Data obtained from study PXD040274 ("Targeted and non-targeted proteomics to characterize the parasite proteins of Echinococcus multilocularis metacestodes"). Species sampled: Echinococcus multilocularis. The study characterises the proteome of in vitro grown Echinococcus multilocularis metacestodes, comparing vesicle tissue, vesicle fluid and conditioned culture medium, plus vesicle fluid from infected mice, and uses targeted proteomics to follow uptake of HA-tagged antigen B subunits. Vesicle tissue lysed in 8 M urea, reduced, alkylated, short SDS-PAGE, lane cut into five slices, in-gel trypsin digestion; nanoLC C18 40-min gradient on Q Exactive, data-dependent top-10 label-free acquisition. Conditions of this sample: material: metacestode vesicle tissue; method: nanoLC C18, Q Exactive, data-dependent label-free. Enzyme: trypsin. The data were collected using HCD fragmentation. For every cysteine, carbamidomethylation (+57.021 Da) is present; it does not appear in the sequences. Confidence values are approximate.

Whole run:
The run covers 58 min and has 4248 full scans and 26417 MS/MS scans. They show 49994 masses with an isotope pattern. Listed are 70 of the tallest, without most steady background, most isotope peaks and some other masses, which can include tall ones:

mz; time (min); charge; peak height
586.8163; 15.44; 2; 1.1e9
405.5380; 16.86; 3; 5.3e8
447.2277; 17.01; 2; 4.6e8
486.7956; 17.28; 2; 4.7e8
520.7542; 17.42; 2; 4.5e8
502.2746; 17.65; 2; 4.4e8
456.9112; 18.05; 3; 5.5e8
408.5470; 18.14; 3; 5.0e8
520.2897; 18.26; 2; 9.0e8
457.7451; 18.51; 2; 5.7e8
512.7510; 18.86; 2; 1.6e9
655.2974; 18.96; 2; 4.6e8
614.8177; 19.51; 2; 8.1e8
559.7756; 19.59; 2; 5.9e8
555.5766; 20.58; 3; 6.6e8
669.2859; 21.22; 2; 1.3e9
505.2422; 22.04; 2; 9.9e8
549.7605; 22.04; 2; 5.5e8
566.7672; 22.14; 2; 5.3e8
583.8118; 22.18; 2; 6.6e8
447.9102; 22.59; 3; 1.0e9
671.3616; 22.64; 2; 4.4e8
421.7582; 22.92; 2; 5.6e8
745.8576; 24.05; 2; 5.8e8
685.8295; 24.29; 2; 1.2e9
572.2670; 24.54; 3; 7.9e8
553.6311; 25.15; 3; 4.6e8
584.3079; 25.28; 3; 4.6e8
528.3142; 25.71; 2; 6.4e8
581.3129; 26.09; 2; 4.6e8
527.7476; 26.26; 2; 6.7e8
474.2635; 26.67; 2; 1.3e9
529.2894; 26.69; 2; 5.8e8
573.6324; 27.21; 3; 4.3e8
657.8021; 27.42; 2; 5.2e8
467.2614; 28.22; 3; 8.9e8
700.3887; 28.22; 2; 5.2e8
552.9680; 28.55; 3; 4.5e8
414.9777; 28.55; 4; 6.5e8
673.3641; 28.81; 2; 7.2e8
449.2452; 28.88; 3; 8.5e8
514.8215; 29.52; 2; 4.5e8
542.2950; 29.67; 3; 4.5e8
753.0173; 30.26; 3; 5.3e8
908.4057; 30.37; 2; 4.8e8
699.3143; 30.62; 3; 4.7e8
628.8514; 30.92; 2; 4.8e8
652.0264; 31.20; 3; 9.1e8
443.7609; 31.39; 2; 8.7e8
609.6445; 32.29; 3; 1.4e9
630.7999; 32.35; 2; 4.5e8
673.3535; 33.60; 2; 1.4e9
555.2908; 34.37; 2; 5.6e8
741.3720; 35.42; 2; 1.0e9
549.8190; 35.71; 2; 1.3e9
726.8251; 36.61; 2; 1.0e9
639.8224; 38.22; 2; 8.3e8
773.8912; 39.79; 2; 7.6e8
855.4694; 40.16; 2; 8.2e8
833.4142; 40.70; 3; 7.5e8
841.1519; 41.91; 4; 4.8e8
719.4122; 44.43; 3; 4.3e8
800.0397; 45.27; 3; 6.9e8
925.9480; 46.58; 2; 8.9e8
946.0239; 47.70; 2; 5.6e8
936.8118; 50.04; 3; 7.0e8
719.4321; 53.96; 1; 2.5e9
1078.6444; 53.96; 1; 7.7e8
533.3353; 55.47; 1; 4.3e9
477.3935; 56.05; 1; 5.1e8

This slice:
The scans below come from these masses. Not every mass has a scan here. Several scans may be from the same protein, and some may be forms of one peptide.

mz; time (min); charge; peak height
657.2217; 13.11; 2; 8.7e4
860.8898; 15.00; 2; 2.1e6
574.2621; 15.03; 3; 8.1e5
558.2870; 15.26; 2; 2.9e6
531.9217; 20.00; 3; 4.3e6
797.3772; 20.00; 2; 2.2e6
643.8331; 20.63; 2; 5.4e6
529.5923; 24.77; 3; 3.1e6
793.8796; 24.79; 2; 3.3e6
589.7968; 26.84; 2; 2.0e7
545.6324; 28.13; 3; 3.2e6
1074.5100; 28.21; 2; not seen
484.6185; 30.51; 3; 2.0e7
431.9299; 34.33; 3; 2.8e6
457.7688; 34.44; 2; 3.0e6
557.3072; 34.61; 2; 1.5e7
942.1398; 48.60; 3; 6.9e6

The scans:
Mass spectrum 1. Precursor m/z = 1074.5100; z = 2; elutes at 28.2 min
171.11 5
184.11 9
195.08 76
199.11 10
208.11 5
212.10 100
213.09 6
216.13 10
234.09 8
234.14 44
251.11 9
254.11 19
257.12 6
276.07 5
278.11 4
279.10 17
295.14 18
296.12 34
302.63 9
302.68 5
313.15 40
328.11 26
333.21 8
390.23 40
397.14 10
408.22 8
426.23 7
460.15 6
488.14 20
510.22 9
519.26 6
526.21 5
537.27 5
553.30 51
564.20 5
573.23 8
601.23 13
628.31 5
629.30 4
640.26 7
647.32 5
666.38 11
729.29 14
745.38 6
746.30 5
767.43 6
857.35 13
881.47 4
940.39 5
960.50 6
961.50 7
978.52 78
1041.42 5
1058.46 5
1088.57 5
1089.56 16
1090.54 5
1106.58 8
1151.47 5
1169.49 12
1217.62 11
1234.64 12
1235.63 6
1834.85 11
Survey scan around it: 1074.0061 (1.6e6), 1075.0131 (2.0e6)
Identified fragments: none made
Best hit: unknown
Some peaks fit a peptide that may have been co-isolated: NPTPDDCIQQPNTIYGVSK (2+), giving 212.10 = b_2; 234.14 = y_2; 313.15 = b_3; 333.21 = y_3; 390.23 = y_4; 553.30 = y_5; 640.26 = b_6; 666.38 = y_6; 767.43 = y_7; 978.52 = y_9; 1041.42 = b_9; 1106.58 = y_10; 1169.49 = b_10; 1234.64 = y_11; 1834.85 = y_16

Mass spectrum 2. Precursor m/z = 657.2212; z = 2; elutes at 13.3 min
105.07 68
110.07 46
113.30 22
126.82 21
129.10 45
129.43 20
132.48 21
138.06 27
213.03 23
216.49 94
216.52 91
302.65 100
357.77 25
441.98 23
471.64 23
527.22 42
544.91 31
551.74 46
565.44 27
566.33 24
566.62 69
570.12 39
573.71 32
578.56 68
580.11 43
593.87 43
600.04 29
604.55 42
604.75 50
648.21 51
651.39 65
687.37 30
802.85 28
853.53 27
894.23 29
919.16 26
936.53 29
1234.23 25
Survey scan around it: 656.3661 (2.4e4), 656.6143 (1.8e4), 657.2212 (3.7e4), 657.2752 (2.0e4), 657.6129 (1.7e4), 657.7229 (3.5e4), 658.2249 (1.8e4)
Identified fragments: none made
Best hit: no reliable match

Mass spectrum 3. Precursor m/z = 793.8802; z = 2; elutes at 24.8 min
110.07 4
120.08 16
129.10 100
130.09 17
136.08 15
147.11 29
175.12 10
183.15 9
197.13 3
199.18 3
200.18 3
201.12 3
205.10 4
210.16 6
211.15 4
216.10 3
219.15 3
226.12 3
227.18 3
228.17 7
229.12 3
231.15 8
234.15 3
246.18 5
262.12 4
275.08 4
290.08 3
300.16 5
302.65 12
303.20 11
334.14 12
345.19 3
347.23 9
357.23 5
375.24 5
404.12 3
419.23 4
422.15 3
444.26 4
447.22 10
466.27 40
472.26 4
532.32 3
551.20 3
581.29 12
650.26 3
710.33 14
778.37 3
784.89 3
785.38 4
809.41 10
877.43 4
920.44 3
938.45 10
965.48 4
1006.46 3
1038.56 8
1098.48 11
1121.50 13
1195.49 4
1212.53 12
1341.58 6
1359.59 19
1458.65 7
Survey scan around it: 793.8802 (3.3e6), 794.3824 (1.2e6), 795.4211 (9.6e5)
Identified fragments: 147.11 = y_1 +K; 246.18 = y_2 +V; 303.20 = y_3 +G; 466.27 = y_4 +Y; 581.29 = y_5 +D; 710.33 = y_6 +E; 809.41 = y_7 +V; 938.45 = y_8 +E; 1098.48 = y_9 +C; 1212.53 = y_10 +N; 1359.59 = y_11 +F; 1458.65 = y_12 +V; 228.17 = b_2 +KV; 375.24 = b_3 +F; 877.43 = b_7; 1006.46 = b_8 +E; 1121.50 = b_9 +D; 1341.58 = b_11 +YG; 129.10 = y_1-H2O; 130.09 = y_1-NH3; 920.44 = y_8-H2O; 1195.49 = y_10-NH3; 210.16 = b_2-H2O; 211.15 = b_2-NH3; 357.23 = b_3-H2O; 472.26 = b_4-NH3; 200.18 = a_2; 201.12 = EV-CO internal; 229.12 = EV internal; 262.12 = FN internal; 275.08 = NC internal; 290.08 = CE internal; 404.12 = NCE internal; 422.15 = FNC internal; 551.20 = FNCE internal; 120.08 = imm(F); 136.08 = imm(Y)
Best hit: KVFNCEVEDYGVK
Match probability: 99%

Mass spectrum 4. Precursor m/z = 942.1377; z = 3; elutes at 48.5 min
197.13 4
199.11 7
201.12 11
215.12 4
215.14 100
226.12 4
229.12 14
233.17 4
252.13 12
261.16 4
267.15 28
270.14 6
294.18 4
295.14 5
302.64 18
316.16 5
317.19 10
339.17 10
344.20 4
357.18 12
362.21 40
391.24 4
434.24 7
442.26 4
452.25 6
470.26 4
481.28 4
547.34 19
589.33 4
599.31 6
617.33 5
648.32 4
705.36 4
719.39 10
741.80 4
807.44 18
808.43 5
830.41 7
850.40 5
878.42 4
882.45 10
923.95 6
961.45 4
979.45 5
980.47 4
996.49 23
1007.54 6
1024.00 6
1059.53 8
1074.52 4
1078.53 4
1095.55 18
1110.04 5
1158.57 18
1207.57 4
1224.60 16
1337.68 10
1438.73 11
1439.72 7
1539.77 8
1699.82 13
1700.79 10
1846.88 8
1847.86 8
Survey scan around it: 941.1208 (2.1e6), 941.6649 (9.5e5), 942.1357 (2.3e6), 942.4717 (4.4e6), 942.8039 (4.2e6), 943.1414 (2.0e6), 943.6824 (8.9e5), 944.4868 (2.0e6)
Identified fragments: 294.18 = y_2 +FK; 391.24 = y_3 +P; 547.34 = y_4 +R; 719.39 = y_6 +GD; 882.45 = y_7 +Y; 996.49 = y_8 +N; 1095.55 = y_9 +V; 1224.60 = y_10 +E; 1337.68 = y_11 +L; 1438.73 = y_12 +T; 1539.77 = y_13 +T; 1699.82 = y_14 +C; 850.40 = y_14++; 1846.88 = y_15 +F; 923.95 = y_15++; 1024.00 = y_17++ +SL; 1059.53 = y_18++ +A; 1110.04 = y_19++ +T; 1158.57 = y_20++ +P; 215.14 = b_2 +TI; 362.21 = b_3 +F; 979.45 = y_8-NH3; 1078.53 = y_9-NH3; 1207.57 = y_10-NH3; 197.13 = b_2-H2O; 344.20 = b_3-H2O; 199.11 = PT internal; 201.12 = SL internal; 229.12 = EV internal; 233.17 = IF-CO internal; 252.13 = PTA-H2O internal; 261.16 = IF internal; 267.15 = FF-CO internal; 270.14 = PTA internal; 295.14 = FF internal; 357.18 = PTAS internal; 617.33 = PTASLF internal
Best hit: TIFFPTASLFCTTLEVNYGDRPFK
Match probability: 99%

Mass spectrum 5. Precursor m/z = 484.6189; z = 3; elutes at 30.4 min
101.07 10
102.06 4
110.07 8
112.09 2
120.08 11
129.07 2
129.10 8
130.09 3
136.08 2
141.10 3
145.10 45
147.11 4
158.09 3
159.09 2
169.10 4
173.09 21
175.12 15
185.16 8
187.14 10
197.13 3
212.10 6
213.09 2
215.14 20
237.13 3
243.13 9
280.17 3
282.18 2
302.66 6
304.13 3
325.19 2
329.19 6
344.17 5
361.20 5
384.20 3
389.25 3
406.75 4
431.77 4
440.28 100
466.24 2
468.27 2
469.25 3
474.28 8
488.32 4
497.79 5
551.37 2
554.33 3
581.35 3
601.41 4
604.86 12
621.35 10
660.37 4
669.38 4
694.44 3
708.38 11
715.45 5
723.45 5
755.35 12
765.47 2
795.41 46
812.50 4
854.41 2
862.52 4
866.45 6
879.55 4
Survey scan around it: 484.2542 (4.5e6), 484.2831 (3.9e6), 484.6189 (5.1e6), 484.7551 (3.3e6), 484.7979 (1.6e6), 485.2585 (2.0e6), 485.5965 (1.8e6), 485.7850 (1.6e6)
Identified fragments: 175.12 = y_1 +R; 158.09 = y_1-NH3; 694.44 = y_6-NH3; 765.47 = y_7-NH3; 102.06 = imm(E); 112.09 = imm(R-NH3); 159.09 = imm(W)
Best hit: ALVEWAAPVAIRR
Match probability: 40%

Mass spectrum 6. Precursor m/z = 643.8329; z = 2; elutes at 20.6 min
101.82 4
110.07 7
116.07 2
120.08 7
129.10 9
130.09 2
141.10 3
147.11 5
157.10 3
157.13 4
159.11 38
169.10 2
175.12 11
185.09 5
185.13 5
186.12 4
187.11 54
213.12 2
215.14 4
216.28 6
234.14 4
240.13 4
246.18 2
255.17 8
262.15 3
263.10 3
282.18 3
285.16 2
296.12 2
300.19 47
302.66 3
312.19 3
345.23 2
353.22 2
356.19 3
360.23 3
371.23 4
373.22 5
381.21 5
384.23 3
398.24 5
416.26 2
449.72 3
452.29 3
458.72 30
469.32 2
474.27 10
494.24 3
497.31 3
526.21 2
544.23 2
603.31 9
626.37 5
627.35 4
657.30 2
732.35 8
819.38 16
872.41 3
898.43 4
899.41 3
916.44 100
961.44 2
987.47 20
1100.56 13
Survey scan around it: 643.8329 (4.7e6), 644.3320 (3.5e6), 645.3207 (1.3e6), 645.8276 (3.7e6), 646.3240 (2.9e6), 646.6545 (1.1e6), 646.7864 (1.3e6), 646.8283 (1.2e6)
Identified fragments: 175.12 = y_1 +R; 373.22 = y_3 +PT; 474.27 = y_4 +T; 603.31 = y_5 +E; 732.35 = y_6 +E; 819.38 = y_7 +S; 916.44 = y_8 +P; 458.72 = y_8++; 987.47 = y_9 +A; 494.24 = y_9++; 1100.56 = y_10 +L; 187.11 = b_2 +SV; 300.19 = b_3 +L; 371.23 = b_4 +A; 356.19 = y_3-NH3; 898.43 = y_8-H2O; 899.41 = y_8-NH3; 449.72 = y_8-H2O++; 169.10 = b_2-H2O; 282.18 = b_3-H2O; 353.22 = b_4-H2O; 159.11 = a_2; 157.10 = PS-CO internal; 157.13 = LA-CO internal; 185.09 = PS internal; 185.13 = LA internal; 544.23 = PSEET internal
Best hit: SVLAPSEETPTR
Match probability: 99%

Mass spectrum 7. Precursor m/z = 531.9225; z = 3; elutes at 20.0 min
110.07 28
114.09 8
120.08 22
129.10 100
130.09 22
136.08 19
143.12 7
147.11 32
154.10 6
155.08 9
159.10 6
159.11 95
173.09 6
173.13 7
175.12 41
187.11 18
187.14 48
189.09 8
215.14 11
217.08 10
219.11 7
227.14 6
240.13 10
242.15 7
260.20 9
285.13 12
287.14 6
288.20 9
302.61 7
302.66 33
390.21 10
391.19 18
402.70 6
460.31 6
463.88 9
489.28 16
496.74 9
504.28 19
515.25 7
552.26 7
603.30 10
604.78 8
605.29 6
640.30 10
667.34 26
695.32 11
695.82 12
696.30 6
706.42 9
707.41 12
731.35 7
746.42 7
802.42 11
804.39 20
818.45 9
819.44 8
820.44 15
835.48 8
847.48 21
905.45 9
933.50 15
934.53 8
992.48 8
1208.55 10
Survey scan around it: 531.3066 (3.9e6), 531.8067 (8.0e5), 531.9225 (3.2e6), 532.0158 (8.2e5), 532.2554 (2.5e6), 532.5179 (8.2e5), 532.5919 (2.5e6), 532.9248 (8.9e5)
Identified fragments: 175.12 = y_1 +R; 391.19 = y_3 +SE; 504.28 = y_4 +L; 667.34 = y_5 +Y; 804.39 = y_6 +H; 402.70 = y_6++; 905.45 = y_7 +T; 992.48 = y_8 +S; 496.74 = y_8++; 1208.55 = y_10 +SE; 604.78 = y_10++; 640.30 = y_11++ +A; 187.11 = b_2 +SV; 287.14 = y_2-NH3; 552.26 = y_9-H2O++; 695.32 = y_12-H2O++; 695.82 = y_12-NH3++; 159.11 = a_2; 110.07 = imm(H); 136.08 = imm(Y)
Best hit: SVQASESTHYLSER
Match probability: 99%

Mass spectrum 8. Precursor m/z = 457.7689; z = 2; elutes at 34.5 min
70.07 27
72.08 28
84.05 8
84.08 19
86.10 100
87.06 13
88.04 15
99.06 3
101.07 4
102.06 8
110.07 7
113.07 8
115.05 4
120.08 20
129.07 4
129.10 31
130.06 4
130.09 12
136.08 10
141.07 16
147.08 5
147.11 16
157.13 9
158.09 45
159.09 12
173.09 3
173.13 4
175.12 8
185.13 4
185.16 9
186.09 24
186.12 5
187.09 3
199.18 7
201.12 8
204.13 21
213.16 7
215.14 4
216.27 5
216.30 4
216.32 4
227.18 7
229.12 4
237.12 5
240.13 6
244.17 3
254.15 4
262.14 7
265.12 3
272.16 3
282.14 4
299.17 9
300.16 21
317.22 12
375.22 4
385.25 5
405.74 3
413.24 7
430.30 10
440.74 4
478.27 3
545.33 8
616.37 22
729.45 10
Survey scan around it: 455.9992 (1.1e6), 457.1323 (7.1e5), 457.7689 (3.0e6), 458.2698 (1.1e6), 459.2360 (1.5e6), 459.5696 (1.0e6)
Identified fragments: 147.11 = y_1 +K; 204.13 = y_2 +G; 317.22 = y_3 +L; 430.30 = y_4 +L; 545.33 = y_5 +D; 616.37 = y_6 +A; 729.45 = y_7 +L; 186.09 = b_2 +NA; 299.17 = b_3 +L; 129.10 = y_1-H2O; 130.09 = y_1-NH3; 186.12 = y_2-H2O; 282.14 = b_3-NH3; 87.06 = a_1; 158.09 = a_2; 157.13 = AL-CO internal; 185.13 = AL internal; 199.18 = LL-CO internal; 201.12 = DL-CO internal; 227.18 = LL internal; 229.12 = DL internal; 300.16 = LAD internal; 413.24 = LADL internal; 84.08 = imm(K-NH3); 86.10 = imm(L/I); 88.04 = imm(D)
Best hit: NALADLLGK
Match probability: 99%

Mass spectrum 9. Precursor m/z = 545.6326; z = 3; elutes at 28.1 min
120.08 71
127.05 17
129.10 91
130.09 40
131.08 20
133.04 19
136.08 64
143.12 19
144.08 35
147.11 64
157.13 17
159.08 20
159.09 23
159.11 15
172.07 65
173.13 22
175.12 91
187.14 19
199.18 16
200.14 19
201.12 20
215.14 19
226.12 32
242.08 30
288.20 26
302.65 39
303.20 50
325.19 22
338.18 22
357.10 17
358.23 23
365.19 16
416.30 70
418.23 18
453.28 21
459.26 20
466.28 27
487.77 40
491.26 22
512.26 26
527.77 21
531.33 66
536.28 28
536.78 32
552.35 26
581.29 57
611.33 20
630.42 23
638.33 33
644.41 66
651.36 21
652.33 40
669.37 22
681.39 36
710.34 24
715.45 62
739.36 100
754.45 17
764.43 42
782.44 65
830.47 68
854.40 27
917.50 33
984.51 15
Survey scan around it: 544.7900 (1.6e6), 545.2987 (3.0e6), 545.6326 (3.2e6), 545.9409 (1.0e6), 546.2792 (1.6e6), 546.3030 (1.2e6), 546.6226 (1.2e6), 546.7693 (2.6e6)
Identified fragments: 147.11 = y_1 +K; 303.20 = y_3 +GV; 418.23 = y_4 +D; 581.29 = y_5 +Y; 652.33 = y_6 +A; 739.36 = y_7 +S; 453.28 = b_4; 552.35 = b_5 +V; 681.39 = b_6 +E; 782.44 = b_7 +T; 129.10 = y_1-H2O; 130.09 = y_1-NH3; 764.43 = b_7-H2O; 754.45 = a_7; 325.19 = PQV internal; 136.08 = imm(Y)
Best hit: KPQVVETLSAYDGVK picked at isotope +1
Match probability: 90%
Probably mixed in: HNLFVESVEDYRK (3+), giving 365.19 = b_3; 466.28 = y_3; 512.26 = b_4; 611.33 = b_5; 710.34 = y_5

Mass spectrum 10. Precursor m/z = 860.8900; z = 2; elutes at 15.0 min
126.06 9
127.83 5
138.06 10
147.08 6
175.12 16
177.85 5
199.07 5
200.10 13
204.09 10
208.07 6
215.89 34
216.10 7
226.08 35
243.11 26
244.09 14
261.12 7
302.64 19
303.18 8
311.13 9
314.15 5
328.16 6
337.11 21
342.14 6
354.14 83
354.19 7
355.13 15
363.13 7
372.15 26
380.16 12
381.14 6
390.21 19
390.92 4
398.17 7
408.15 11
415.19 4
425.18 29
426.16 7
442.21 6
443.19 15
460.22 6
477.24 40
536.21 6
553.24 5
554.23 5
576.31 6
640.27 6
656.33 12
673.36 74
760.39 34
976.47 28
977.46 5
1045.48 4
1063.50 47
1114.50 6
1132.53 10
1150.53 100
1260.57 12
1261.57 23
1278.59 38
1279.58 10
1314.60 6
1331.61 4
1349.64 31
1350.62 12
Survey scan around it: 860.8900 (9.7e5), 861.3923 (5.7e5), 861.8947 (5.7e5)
Identified fragments: 175.12 = y_1 +R; 303.18 = y_2 +Q; 390.21 = y_3 +S; 477.24 = y_4 +S; 576.31 = y_5 +V; 673.36 = y_6 +P; 760.39 = y_7 +S; 976.47 = y_9 +DT; 1063.50 = y_10 +S; 1150.53 = y_11 +S; 1278.59 = y_12 +Q; 1349.64 = y_13 +A; 244.09 = b_2 +EN; 372.15 = b_3 +Q; 443.19 = b_4 +A; 460.22 = y_4-NH3; 656.33 = y_6-NH3; 1045.48 = y_10-H2O; 1132.53 = y_11-H2O; 1260.57 = y_12-H2O; 1261.57 = y_12-NH3; 1331.61 = y_13-H2O; 226.08 = b_2-H2O; 354.14 = b_3-H2O; 425.18 = b_4-H2O; 426.16 = b_4-NH3; 553.24 = b_5-H2O; 554.23 = b_5-NH3; 640.27 = b_6-H2O; 216.10 = a_2; 415.19 = a_4; 200.10 = QA internal; 243.11 = NQ internal; 314.15 = NQA internal; 328.16 = QAQ internal; 442.21 = NQAQ internal
Best hit: ENQAQSSDTSPVSSQR
Match probability: 99%

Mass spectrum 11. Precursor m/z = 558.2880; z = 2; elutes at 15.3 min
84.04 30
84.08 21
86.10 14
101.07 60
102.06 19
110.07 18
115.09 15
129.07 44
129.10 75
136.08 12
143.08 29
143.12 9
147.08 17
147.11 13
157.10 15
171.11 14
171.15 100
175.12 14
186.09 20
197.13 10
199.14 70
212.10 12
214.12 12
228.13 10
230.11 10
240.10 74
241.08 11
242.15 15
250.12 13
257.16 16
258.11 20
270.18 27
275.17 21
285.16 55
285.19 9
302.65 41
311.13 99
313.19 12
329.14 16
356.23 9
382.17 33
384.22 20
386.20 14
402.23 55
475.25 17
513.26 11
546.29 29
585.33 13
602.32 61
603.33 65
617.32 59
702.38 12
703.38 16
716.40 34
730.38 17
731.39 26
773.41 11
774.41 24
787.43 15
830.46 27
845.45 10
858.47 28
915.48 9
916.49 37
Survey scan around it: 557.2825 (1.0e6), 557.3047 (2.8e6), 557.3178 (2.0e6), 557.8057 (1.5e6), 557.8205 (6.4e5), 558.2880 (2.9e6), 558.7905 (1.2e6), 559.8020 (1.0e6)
Identified fragments: 147.11 = y_1 +K; 275.17 = y_2 +Q; 475.25 = y_4 +AE; 546.29 = y_5 +A; 617.32 = y_6 +A; 716.40 = y_7 +V; 787.43 = y_8 +A; 858.47 = y_9 +A; 258.11 = b_2 +EQ; 329.14 = b_3 +A; 129.10 = y_1-H2O; 257.16 = y_2-H2O; 386.20 = y_3-H2O; 240.10 = b_2-H2O; 241.08 = b_2-NH3; 311.13 = b_3-H2O; 382.17 = b_4-H2O; 102.06 = a_1; 230.11 = a_2; 214.12 = AAA internal; 242.15 = AAV internal; 313.19 = AAVA internal; 84.04 = imm(E-H2O); 84.08 = imm(K-NH3); 101.07 = imm(Q)
Best hit: EQAAVAAAEQK
Match probability: 99%

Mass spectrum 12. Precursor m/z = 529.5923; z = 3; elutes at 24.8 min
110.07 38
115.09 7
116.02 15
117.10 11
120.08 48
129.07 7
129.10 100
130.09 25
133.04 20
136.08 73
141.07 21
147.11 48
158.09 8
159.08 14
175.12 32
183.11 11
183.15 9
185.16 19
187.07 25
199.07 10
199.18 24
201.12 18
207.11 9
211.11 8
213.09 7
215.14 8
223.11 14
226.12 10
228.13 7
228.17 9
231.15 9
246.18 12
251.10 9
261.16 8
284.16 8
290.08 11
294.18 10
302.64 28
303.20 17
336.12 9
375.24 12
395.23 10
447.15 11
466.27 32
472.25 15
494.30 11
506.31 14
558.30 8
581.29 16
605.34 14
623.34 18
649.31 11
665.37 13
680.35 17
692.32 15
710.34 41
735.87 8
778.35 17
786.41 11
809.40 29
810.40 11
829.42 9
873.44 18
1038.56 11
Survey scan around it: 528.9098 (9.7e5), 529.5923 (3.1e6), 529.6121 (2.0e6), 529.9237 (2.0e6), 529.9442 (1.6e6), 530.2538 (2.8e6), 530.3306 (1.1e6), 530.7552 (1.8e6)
The same neutral mass as scan 3, at another charge and at about the same time. Recurring here: that scan's b_3, y_1, y_2, y_3, y_4, y_5, y_6 and y_7.
Identified fragments: 147.11 = y_1 +K; 246.18 = y_2 +V; 303.20 = y_3 +G; 466.27 = y_4 +Y; 581.29 = y_5 +D; 710.34 = y_6 +E; 809.40 = y_7 +V; 228.17 = b_2 +KV; 375.24 = b_3 +F; 649.31 = b_5 +NC; 778.35 = b_6 +E; 129.10 = y_1-H2O; 130.09 = y_1-NH3; 692.32 = y_6-H2O; 472.25 = b_4-NH3; 336.12 = DYG internal; 120.08 = imm(F); 133.04 = imm(C(cam)); 136.08 = imm(Y)
Best hit: KVFNCEVEDYGVK
Match probability: 90%
Probably mixed in: ADSYEVTFK (2+), giving 187.07 = b_2; 294.18 = y_2; 395.23 = y_3; 494.30 = y_4; 623.34 = y_5; 786.41 = y_6; 873.44 = y_7

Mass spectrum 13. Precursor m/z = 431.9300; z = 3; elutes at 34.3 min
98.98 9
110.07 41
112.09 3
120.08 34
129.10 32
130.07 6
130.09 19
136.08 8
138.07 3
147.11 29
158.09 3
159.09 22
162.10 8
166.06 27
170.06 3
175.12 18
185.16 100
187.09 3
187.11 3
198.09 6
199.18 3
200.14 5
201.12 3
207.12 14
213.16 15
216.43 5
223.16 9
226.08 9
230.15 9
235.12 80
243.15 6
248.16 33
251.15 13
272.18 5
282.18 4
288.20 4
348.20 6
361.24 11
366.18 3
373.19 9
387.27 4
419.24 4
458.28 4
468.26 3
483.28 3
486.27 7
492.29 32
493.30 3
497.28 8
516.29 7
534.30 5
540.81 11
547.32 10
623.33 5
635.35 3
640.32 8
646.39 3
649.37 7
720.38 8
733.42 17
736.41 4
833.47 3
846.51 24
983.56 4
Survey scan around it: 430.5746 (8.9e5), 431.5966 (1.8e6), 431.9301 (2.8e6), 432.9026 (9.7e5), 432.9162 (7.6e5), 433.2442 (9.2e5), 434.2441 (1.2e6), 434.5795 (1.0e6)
Identified fragments: 147.11 = y_1 +K; 248.16 = y_2 +T; 361.24 = y_3 +I; 547.32 = y_4 +W; 646.39 = y_5 +V; 733.42 = y_6 +S; 846.51 = y_7 +L; 983.56 = y_8 +H; 492.29 = y_8++; 540.81 = y_9++ +P; 213.16 = b_2 +LV; 129.10 = y_1-H2O; 130.09 = y_1-NH3; 230.15 = y_2-H2O; 483.28 = y_8-H2O++; 185.16 = a_2; 187.11 = SV internal; 201.12 = LS internal; 207.12 = PH-CO internal; 223.16 = HL-CO internal; 235.12 = PH internal; 251.15 = HL internal; 348.20 = PHL internal; 373.19 = SVW internal; 486.27 = LSVW internal; 534.30 = PHLSV internal; 720.38 = PHLSVW internal; 110.07 = imm(H); 159.09 = imm(W)
Best hit: LVPHLSVWITK picked at isotope +1
Match probability: 99%

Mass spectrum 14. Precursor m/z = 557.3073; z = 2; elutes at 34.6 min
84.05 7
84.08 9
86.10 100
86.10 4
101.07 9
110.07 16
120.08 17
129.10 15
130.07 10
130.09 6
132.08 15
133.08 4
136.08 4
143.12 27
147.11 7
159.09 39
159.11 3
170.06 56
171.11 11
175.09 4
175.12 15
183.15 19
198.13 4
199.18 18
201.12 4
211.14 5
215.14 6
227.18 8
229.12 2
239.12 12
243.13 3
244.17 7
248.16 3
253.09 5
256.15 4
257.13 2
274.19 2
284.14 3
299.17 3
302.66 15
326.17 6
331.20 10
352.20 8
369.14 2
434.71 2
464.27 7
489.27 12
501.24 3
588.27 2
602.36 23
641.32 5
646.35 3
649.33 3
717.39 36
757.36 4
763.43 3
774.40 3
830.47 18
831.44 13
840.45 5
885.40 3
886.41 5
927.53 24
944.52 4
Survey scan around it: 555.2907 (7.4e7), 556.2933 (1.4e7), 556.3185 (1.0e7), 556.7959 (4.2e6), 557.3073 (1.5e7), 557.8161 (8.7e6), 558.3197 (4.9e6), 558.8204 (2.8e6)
Identified fragments: 175.12 = y_1 +R; 274.19 = y_2 +V; 489.27 = y_4 +NT; 602.36 = y_5 +I; 717.39 = y_6 +D; 830.47 = y_7 +I; 927.53 = y_8 +P; 464.27 = y_8++; 284.14 = b_2 +WP; 256.15 = a_2; 183.15 = PI-CO internal; 201.12 = TV internal; 211.14 = PI internal; 229.12 = ID internal; 326.17 = PID internal; 86.10 = imm(L/I); 159.09 = imm(W)
Best hit: WPIDINTVR
Match probability: 99%

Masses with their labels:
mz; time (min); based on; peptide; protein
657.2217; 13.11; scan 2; not assigned; -
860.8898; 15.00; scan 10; ENQAQSSDTSPVSSQR; SPRY domain containing protein (A0A068XYB7)
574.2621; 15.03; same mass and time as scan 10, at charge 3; ENQAQSSDTSPVSSQR; SPRY domain containing protein (A0A068XYB7)
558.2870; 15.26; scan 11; EQAAVAAAEQK; E3 UFM1 protein ligase 1 (A0A068Y7U4)
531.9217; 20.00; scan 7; SVQASESTHYLSER; E3 UFM1 protein ligase 1 (A0A068Y7U4)
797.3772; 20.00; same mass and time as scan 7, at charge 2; SVQASESTHYLSER; E3 UFM1 protein ligase 1 (A0A068Y7U4)
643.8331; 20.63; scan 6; SVLAPSEETPTR; E3 UFM1 protein ligase 1 (A0A068Y7U4)
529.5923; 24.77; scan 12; KVFNCEVEDYGVK; SPRY domain containing protein (A0A068XYB7)
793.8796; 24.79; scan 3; KVFNCEVEDYGVK; SPRY domain containing protein (A0A068XYB7)
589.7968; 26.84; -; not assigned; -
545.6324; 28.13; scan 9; KPQVVETLSAYDGVK picked at isotope +1; -
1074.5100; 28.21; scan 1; not assigned; -
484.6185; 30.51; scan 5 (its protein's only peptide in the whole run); ALVEWAAPVAIRR (only a guess); RNA binding protein 4 (A0A068Y053), if the peptide is right (rests on one peptide)
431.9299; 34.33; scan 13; LVPHLSVWITK picked at isotope +1; E3 UFM1 protein ligase 1 (A0A068Y7U4)
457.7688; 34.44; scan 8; NALADLLGK; E3 UFM1 protein ligase 1 (A0A068Y7U4)
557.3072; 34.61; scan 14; WPIDINTVR; SPRY domain containing protein (A0A068XYB7)
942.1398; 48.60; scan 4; TIFFPTASLFCTTLEVNYGDRPFK; SPRY domain containing protein (A0A068XYB7)

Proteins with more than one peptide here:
- Scans 3, 4, 10, 12 and 14: 4 peptides of SPRY domain containing protein (EmuJ_000446700, A0A068XYB7). These scans cover residues 891-903, 946-969, 993-1001 and 1027-1042 of its 1223 residues.
- Scans 6, 7, 8, 11 and 13: 5 peptides of E3 UFM1 protein ligase 1 (EmuJ_000576600, A0A068Y7U4). These scans cover residues 16-29, 375-385, 395-406, 619-627 and 750-760 of its 841 residues.